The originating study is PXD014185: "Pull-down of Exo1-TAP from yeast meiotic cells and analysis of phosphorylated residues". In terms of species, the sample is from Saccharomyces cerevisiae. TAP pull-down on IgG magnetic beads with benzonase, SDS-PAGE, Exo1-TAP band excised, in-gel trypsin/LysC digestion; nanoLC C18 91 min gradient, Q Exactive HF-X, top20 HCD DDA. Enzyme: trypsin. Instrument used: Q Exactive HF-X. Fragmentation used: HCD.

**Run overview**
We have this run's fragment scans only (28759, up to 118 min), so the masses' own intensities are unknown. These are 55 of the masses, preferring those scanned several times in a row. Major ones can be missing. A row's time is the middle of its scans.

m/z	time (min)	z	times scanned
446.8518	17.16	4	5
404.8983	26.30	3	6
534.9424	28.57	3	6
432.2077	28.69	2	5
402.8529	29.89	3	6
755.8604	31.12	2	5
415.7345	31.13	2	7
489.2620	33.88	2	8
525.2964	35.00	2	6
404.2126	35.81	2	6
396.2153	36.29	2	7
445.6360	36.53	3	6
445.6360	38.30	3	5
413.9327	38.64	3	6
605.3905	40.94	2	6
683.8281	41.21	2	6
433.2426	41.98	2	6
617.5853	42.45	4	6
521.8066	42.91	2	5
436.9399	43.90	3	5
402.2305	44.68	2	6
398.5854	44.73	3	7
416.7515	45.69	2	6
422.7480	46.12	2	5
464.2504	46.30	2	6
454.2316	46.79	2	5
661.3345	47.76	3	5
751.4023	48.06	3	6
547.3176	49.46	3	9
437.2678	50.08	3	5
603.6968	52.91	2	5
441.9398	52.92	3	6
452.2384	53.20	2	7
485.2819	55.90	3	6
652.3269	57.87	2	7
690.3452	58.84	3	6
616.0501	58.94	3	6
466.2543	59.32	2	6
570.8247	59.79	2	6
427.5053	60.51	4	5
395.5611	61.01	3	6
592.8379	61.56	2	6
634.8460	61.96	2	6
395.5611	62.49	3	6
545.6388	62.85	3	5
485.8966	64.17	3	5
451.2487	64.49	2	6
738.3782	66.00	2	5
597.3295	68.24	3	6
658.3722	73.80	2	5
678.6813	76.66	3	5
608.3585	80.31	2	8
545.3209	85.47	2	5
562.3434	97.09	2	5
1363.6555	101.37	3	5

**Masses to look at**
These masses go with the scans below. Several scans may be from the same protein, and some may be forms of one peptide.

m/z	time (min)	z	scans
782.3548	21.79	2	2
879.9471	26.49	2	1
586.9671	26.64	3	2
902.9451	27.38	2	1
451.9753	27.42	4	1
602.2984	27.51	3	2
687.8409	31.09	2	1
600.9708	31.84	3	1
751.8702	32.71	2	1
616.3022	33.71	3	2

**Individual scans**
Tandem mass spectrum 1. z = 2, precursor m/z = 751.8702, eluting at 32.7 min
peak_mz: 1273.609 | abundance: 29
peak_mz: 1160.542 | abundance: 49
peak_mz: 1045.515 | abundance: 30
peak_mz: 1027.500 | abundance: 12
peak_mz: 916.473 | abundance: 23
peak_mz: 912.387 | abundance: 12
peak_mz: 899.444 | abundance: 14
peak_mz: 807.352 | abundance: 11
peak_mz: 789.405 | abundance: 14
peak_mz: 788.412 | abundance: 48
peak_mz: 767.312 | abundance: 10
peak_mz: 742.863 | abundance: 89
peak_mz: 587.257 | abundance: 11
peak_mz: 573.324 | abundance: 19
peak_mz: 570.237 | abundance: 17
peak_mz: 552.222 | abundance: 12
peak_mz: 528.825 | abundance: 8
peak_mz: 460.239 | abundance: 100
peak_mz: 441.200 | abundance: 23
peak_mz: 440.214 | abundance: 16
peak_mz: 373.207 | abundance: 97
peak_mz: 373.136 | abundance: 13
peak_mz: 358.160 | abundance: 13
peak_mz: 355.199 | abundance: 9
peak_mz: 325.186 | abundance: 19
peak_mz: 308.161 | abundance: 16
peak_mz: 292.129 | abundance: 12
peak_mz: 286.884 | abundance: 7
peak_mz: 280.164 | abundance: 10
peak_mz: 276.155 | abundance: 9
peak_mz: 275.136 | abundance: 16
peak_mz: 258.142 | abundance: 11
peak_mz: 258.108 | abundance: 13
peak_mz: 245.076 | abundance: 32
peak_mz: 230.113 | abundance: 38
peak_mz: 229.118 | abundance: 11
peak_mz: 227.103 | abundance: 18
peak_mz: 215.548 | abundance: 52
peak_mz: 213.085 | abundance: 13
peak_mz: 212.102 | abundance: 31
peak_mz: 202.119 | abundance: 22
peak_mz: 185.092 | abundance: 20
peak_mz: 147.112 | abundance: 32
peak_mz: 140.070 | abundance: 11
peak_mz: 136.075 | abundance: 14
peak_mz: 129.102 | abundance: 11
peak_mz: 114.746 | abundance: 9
Call: QTIDEQSQISPEK - firm
Identified fragments:
y1-H2O 129.10
y1 147.11
int SP 185.09
a2 202.12
b2-H2O 212.10
b2-NH3 213.09
int PE 227.10
int ID 229.12
b2 230.11
int DE 245.08
int EQ 258.11
y2-H2O 258.14
y2 276.16
b3-H2O 325.19
y3-H2O 355.20
int IDE 358.16
int DEQ 373.14
y3 373.21
b4-H2O 440.21
b4-NH3 441.20
y4 460.24
b5-NH3 570.24
y5 573.32
precursor-H2O++ 742.86
y7 788.41
y8-NH3 899.44
y8 916.47
y9-H2O 1027.50
y9 1045.52
y10 1160.54

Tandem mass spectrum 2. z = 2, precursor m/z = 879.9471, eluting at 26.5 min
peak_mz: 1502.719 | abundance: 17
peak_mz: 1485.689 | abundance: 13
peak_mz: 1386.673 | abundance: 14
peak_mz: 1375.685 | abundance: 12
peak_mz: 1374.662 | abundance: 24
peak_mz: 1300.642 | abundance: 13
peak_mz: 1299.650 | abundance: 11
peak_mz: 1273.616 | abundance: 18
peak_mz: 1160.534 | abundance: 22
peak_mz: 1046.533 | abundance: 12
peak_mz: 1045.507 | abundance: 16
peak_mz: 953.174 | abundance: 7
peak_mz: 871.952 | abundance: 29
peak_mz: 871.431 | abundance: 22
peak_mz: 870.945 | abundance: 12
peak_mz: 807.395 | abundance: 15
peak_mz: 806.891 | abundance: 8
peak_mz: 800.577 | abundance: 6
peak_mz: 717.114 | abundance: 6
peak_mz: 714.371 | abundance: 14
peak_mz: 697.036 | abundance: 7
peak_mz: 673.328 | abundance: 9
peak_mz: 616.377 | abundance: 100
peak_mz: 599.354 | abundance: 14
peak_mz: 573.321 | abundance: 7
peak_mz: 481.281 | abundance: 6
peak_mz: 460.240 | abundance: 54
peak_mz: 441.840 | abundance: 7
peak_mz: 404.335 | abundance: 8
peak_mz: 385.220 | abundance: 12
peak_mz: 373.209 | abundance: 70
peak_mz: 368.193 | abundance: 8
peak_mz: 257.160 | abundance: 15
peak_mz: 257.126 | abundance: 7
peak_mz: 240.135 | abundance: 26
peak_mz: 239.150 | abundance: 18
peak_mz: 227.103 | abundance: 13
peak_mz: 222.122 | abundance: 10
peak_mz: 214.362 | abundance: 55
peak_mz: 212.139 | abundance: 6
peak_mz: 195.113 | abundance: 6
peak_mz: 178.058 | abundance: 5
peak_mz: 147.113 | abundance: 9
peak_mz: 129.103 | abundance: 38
Against scan 1, this peptide measures about 256.15 Da heavier. Shared peaks include that scan's y1, y3, y4, y5, y9 and y10.
Call: KQQTIDEQSQISPEK - firm
Identified fragments:
y1-H2O 129.10
y1 147.11
int PE 227.10
b2-H2O 239.15
b2-NH3 240.14
b2 257.16
b3-NH3 368.19
y3 373.21
b3 385.22
y4 460.24
y5 573.32
b5 599.35
b6 714.37
b14++ 806.89
y14-NH3++ 807.40
precursor-H2O++ 870.95
precursor-NH3++ 871.43
y9 1045.51
y10 1160.53
y11 1273.62
b11 1299.65
b11 M+1 1300.64
y12 1374.66
b12 1386.67
y13-NH3 1485.69
y13 1502.72

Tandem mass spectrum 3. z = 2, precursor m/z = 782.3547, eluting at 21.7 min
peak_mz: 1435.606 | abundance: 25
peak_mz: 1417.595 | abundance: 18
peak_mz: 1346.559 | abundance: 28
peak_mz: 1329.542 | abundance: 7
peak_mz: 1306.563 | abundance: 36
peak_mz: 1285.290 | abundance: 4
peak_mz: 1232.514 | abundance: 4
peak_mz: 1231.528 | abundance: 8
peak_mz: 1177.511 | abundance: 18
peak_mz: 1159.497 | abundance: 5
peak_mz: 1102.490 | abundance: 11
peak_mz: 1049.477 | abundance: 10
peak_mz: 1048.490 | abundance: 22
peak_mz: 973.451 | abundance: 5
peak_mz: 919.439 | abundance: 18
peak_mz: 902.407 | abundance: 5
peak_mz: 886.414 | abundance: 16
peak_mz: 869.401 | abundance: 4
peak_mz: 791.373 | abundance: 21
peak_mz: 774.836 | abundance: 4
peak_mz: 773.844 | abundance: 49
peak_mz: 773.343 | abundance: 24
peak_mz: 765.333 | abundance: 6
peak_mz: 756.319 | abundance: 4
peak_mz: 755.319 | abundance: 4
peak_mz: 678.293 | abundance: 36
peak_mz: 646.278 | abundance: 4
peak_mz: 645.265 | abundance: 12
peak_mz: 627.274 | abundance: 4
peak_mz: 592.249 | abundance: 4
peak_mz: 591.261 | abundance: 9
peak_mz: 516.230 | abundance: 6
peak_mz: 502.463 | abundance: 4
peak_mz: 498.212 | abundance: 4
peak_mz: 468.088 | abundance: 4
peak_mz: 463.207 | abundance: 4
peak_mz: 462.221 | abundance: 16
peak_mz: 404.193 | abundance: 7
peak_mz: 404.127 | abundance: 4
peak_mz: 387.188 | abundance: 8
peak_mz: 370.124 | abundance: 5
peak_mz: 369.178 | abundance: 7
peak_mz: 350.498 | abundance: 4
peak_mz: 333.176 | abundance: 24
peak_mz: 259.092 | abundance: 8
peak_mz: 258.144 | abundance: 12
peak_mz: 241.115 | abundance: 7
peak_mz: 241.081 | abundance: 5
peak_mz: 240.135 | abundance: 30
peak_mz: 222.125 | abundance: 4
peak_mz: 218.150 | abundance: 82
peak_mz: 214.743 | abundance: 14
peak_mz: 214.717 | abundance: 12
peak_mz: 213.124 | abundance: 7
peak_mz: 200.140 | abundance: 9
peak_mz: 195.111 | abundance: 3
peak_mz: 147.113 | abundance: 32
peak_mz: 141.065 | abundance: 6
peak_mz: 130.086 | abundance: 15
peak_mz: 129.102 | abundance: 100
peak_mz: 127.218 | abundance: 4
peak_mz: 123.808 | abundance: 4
Call: KEEEEQLSEEDAK - firm
Identified fragments:
y1-H2O 129.10
y1-NH3 130.09
y1 147.11
y2-H2O 200.14
y2 218.15
b2-H2O 240.14
int EE-H2O 241.08
b2-NH3 241.12
b2 258.14
int EE 259.09
y3 333.18
b3-H2O 369.18
b3 387.19
y4 462.22
b4 516.23
y5 591.26
b5 645.27
y6 678.29
b6-H2O 755.32
precursor-NH3++ 773.84
y7 791.37
b7 886.41
y8-NH3 902.41
y8 919.44
b8 973.45
b9 1102.49
y10 1177.51
b10 1231.53
y11 1306.56
b11-NH3 1329.54
b11 1346.56
b12 1417.60
y12 1435.61

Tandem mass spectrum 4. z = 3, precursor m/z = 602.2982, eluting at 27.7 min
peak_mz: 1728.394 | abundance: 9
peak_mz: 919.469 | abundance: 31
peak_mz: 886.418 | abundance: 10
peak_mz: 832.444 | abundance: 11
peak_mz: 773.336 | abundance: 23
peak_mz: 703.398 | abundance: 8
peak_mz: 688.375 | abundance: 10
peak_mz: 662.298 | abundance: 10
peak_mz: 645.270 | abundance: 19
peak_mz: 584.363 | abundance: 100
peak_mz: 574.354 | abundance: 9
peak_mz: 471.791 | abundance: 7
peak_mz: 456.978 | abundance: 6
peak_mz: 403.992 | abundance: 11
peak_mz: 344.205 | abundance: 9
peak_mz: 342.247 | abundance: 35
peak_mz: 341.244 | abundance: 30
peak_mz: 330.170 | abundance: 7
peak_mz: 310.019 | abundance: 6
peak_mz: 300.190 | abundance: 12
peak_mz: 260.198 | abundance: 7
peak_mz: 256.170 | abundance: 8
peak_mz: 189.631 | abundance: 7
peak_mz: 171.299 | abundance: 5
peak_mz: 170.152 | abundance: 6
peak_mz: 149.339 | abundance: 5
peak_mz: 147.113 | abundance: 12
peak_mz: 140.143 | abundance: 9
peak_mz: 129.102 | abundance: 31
Compared with scan 3, this peptide measures about 241.18 Da heavier. The peaks in common include scan 3's b5, b7 and y1. Moved by the same mass: that scan's y3 to 574.35 (y5 here), y4 to 703.40 (y6 here), y5 to 832.44 (y7 here), y6 to 919.47 (y8 here).
Call: KEEEEQLSEEDAKLK - firm
Identified fragments:
y1-H2O 129.10
y1 147.11
y2 260.20
y5 574.35
b5 645.27
y6 703.40
b6 773.34
y7 832.44
b7 886.42
y8 919.47

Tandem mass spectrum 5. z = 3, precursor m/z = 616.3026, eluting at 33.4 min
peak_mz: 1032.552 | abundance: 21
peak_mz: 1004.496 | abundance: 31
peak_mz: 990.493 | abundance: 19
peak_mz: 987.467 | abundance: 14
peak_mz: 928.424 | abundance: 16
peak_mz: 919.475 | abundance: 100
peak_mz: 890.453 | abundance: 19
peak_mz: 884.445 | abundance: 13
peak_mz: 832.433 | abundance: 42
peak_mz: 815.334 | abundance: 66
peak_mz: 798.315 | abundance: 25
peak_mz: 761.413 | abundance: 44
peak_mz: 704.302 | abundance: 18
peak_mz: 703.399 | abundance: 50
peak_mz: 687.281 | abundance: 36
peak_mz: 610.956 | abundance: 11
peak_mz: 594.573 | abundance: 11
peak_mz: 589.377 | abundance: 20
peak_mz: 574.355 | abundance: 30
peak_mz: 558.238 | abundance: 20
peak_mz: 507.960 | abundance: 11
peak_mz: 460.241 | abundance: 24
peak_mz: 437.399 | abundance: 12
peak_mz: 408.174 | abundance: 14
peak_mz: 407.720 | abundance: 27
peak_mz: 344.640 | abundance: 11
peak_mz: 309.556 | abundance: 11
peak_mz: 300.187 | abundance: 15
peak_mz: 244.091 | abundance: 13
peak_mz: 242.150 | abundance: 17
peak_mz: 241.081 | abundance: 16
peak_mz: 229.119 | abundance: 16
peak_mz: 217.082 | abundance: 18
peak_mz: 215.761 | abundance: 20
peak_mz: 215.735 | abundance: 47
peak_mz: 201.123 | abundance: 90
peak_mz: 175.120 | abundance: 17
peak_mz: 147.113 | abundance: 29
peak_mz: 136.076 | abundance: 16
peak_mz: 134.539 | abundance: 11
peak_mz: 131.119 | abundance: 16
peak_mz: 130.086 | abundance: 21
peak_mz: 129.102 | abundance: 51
Compared with scan 4, the neutral mass is about 42.01 Da heavier. Shared peaks include that scan's y1, y5, y6, y7 and y8. Shifted by that mass: scan 4's b5 to 687.28, b6 to 815.33, b7 to 928.42.
Call: [Acetyl]-KEEEEQLSEEDAKLK - tentative
Identified fragments:
y1-H2O 129.10
y1-NH3 130.09
y1 147.11
int LS 201.12
int SE 217.08
int QL 242.15
y7-H2O++ 407.72
b6++ 408.17
y8++ 460.24
b4 558.24
y5 574.36
b5 687.28
y6 703.40
b6-NH3 798.32
b6 815.33
y7 832.43
y8 919.48
b7 928.42
y9 1032.55

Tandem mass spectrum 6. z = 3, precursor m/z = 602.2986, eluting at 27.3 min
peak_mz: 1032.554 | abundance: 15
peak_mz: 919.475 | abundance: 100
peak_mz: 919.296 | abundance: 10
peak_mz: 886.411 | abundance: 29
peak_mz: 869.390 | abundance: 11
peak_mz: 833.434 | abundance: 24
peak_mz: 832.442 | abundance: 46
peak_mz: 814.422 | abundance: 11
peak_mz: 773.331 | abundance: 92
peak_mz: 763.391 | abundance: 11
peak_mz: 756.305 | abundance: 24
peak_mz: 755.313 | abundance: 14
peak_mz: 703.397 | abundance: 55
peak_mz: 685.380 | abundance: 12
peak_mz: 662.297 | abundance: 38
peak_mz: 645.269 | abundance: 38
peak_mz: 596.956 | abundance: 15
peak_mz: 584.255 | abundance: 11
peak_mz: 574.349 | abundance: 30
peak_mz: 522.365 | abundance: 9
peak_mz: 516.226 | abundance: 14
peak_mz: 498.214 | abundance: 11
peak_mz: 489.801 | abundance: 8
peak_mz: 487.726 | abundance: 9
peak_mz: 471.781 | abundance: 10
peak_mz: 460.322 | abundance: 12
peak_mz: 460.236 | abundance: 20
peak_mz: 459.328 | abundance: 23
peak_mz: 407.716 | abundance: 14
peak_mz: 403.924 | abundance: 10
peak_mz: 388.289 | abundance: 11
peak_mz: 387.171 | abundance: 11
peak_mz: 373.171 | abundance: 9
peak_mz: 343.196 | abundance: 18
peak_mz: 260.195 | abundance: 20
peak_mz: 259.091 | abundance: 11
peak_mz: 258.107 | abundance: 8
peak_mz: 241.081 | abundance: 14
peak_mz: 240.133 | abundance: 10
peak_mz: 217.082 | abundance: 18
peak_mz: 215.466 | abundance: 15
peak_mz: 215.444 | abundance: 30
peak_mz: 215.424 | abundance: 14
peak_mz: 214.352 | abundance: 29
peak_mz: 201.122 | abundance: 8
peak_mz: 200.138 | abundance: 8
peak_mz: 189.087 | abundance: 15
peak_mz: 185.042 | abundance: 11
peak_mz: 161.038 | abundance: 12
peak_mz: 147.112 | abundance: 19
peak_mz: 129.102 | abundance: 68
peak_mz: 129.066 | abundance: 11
Same precursor as scan 4 and at about the same time. Recurring here: scan 4's b6, b7, y1, y2, y5, y6, y7 and y8.
Call: KEEEEQLSEEDAKLK - firm
Identified fragments:
y1-H2O 129.10
y1 147.11
int SE-CO 189.09
int AK 200.14
int LS 201.12
int SE 217.08
b2-H2O 240.13
int EE-H2O 241.08
int EQ 258.11
int EE 259.09
y2 260.20
y6-H2O++ 343.20
b6++ 387.17
y3 388.29
y7-H2O++ 407.72
y4 459.33
y8++ 460.24
b4-H2O 498.21
b4 516.23
y5 574.35
b5 645.27
y6-H2O 685.38
y6 703.40
b6-H2O 755.31
b6-NH3 756.31
b6 773.33
y7-H2O 814.42
y7 832.44
b7-NH3 869.39
b7 886.41
y8 919.48
y9 1032.55

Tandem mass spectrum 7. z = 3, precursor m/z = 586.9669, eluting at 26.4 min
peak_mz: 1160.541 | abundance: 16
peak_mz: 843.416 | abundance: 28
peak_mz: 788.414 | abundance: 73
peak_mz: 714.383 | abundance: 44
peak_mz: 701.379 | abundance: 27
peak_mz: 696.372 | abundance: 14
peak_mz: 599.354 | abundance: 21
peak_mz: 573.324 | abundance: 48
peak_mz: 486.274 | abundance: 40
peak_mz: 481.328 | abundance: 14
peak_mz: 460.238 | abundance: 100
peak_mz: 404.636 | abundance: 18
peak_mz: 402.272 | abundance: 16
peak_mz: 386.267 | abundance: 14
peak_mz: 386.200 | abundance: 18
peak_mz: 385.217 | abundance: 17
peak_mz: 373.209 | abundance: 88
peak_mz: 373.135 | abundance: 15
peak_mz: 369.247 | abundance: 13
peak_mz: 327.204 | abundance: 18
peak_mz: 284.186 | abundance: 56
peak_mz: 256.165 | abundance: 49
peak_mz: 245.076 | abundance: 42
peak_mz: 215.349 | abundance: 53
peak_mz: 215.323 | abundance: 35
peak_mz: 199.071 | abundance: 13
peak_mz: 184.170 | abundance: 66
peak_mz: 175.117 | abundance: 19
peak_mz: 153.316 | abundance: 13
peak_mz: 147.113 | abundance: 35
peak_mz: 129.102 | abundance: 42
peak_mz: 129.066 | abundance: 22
The same neutral mass as scan 2, at another charge and at about the same time. Recurring here: scan 2's b3, b5, b6, y1, y3, y4, y5 and y10.
Call: KQQTIDEQSQISPEK - firm
Identified fragments:
y1-H2O 129.10
y1 147.11
int DE 245.08
int DEQ 373.14
y3 373.21
b3 385.22
y7-NH3++ 386.20
y4 460.24
b4 486.27
y5 573.32
b5 599.35
b6-H2O 696.37
y6 701.38
b6 714.38
y7 788.41
b7 843.42
y10 1160.54

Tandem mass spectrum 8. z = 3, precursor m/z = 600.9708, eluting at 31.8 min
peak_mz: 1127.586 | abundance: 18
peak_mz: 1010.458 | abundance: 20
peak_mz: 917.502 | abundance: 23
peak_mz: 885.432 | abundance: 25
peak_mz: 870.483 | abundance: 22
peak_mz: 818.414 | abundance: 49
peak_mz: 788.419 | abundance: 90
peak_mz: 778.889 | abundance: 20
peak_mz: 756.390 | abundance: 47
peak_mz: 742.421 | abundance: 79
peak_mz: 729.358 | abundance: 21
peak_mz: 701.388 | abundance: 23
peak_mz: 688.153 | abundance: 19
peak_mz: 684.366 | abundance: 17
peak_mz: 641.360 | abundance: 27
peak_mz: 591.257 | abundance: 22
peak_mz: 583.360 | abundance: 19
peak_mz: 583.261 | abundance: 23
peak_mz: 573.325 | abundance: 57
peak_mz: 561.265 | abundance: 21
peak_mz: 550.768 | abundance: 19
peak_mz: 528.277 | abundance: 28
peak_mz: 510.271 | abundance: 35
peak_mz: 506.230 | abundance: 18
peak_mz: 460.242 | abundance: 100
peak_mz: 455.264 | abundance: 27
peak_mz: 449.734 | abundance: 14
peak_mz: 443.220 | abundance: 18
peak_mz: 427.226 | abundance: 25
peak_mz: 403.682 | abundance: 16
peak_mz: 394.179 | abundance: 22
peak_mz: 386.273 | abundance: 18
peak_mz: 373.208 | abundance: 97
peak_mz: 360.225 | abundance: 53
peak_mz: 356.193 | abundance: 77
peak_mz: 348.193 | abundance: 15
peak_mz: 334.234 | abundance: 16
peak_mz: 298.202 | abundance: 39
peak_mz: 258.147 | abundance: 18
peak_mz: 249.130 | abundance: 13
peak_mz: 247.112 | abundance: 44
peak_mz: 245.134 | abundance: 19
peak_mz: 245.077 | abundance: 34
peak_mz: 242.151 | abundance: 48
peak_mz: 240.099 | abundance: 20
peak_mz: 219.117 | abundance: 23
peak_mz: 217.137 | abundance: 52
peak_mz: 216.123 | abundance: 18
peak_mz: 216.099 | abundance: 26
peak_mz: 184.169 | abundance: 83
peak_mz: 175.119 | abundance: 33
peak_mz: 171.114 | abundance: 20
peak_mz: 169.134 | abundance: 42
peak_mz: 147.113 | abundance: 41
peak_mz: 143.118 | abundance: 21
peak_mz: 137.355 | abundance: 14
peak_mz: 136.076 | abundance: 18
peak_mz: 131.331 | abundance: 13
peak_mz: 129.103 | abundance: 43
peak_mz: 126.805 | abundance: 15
Relative to scan 2, this peptide measures about 42.01 Da heavier. Shared peaks include scan 2's y1, y3, y4 and y5. Moved by the same mass: scan 2's b3 to 427.23, b5 to 641.36, b6 to 756.39.
Call: [Acetyl]-KQQTIDEQSQISPEK - good
Identified fragments:
y1-H2O 129.10
a1 143.12
y1 147.11
b1 171.11
y2-H2O 258.15
y3 373.21
b3 427.23
b7++ 443.22
y8-H2O++ 449.73
y4 460.24
b4-H2O 510.27
b4 528.28
b9++ 550.77
y5 573.33
b5 641.36
y6-NH3 684.37
y6 701.39
b6 756.39
y7 788.42
b7 885.43

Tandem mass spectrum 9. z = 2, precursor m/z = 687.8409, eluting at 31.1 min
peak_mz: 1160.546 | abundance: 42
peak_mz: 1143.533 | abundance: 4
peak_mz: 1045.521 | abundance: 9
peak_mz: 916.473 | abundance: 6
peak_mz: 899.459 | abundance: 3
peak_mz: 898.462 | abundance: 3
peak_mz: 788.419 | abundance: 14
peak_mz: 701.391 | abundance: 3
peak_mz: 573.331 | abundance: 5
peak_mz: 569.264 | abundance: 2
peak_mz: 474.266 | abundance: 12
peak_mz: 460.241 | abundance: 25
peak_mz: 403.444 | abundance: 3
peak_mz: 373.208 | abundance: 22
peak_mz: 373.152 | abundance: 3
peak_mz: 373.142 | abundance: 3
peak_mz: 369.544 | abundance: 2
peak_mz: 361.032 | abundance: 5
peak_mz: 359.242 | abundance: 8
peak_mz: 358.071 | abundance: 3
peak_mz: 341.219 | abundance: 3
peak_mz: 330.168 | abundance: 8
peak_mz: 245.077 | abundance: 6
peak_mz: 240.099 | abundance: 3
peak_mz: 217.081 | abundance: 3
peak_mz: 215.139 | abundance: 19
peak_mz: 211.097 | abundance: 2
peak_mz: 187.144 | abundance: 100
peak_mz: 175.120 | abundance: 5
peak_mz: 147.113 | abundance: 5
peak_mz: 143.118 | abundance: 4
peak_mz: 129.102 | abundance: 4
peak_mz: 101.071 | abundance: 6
Compared with scan 1, this peptide measures about 128.06 Da lighter. Shared peaks include that scan's y1, y3, y4, y5, y7, y8, y9 and y10.
Call: TIDEQSQISPEK - firm
Identified fragments:
immonium Q 101.07
y1-H2O 129.10
y1 147.11
a2 187.14
b2 215.14
int DE-CO 217.08
int DE 245.08
b3 330.17
y3 373.21
y4 460.24
b5-H2O 569.26
y5 573.33
y6 701.39
y7 788.42
y8-H2O 898.46
y8-NH3 899.46
y8 916.47
y9 1045.52
y10-NH3 1143.53
y10 1160.55

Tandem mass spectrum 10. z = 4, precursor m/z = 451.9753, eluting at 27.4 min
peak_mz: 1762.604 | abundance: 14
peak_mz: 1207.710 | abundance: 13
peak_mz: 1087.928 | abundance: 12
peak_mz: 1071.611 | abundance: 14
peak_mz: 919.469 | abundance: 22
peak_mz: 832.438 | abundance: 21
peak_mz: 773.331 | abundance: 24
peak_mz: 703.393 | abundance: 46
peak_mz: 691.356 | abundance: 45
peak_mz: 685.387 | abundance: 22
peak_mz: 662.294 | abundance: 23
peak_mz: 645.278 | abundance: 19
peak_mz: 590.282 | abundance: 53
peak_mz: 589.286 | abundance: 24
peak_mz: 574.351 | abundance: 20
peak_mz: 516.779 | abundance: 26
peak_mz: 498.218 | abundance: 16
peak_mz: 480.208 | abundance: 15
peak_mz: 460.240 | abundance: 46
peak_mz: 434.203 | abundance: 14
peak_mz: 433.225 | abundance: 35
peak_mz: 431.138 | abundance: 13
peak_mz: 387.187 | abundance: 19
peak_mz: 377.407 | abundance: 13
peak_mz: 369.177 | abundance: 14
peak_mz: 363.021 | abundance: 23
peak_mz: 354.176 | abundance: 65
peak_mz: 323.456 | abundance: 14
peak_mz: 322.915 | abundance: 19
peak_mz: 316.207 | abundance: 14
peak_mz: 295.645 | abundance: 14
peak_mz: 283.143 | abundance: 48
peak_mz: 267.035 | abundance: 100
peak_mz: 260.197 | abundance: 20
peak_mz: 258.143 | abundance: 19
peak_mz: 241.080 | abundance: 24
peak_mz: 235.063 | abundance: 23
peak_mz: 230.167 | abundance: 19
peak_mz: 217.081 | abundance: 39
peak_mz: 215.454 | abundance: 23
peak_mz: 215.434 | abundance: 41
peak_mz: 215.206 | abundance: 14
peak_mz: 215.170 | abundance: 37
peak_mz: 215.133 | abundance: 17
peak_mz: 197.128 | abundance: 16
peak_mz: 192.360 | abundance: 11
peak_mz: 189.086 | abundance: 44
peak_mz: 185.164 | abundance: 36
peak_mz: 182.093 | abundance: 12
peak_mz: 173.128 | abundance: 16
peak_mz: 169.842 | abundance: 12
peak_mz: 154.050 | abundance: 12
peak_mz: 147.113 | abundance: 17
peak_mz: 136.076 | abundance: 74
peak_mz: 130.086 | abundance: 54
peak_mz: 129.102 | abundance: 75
Same neutral mass as scan 4, at another charge and at about the same time. Shared peaks include scan 4's b5, b6, y1, y2, y5, y6, y7 and y8.
Call: KEEEEQLSEEDAKLK - firm
Identified fragments:
y1-H2O 129.10
y1-NH3 130.09
y1 147.11
y4++ 230.17
b2 258.14
y2 260.20
b3-H2O 369.18
b3 387.19
y8++ 460.24
b4-H2O 498.22
y9++ 516.78
y5 574.35
b5 645.28
y6-H2O 685.39
y6 703.39
b6 773.33
y7 832.44
y8 919.47

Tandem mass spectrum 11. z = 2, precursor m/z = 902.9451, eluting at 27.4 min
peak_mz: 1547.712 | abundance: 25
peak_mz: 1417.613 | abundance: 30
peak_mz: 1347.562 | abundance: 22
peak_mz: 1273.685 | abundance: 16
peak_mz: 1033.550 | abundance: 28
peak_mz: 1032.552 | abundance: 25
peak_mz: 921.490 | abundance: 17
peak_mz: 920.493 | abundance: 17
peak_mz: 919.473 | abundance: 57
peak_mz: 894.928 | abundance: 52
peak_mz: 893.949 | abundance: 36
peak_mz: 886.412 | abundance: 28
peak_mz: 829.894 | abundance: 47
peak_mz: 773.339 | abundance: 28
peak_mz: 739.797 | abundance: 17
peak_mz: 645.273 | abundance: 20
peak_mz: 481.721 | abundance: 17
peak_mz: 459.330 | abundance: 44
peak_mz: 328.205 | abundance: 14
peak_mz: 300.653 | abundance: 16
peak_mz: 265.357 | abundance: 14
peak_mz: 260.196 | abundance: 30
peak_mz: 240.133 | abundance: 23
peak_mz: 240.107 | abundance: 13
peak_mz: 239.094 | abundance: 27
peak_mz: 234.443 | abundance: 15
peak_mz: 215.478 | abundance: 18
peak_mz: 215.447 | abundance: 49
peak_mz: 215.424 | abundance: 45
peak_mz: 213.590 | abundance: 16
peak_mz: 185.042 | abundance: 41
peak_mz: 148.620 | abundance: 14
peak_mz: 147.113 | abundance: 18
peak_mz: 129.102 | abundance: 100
The same neutral mass as scan 6, in a different charge state and at about the same time. Shared peaks include scan 6's b5, b6, b7, y1, y2, y4, y8 and y9.
Call: KEEEEQLSEEDAKLK - firm
Identified fragments:
y1-H2O 129.10
y1 147.11
b2-H2O 240.13
y2 260.20
y4 459.33
b5 645.27
b6 773.34
b14++ 829.89
b7 886.41
precursor-H2O++ 893.95
y8 919.47
y9 1032.55
y9 M+1 1033.55
b12 1417.61

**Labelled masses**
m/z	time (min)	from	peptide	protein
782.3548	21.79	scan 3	KEEEEQLSEEDAK	RPN1
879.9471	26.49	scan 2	KQQTIDEQSQISPEK	RPN1
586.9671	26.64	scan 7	KQQTIDEQSQISPEK	RPN1
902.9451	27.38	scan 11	KEEEEQLSEEDAKLK	RPN1
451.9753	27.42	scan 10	KEEEEQLSEEDAKLK	RPN1
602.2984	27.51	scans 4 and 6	KEEEEQLSEEDAKLK	RPN1
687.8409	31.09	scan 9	TIDEQSQISPEK	RPN1
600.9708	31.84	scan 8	[Acetyl]-KQQTIDEQSQISPEK	RPN1
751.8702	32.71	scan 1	QTIDEQSQISPEK	RPN1
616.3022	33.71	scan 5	[Acetyl]-KEEEEQLSEEDAKLK (uncertain)	RPN1, if the peptide is right

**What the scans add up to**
- Scans 1, 2, 3, 4, 6, 7, 8, 9, 10 and 11: 5 peptides of 26S proteasome regulatory subunit RPN1 (RPN1, P38764). These scans cover residues 8-22 and 32-46 of its 993 residues. Scan 5 may belong here too.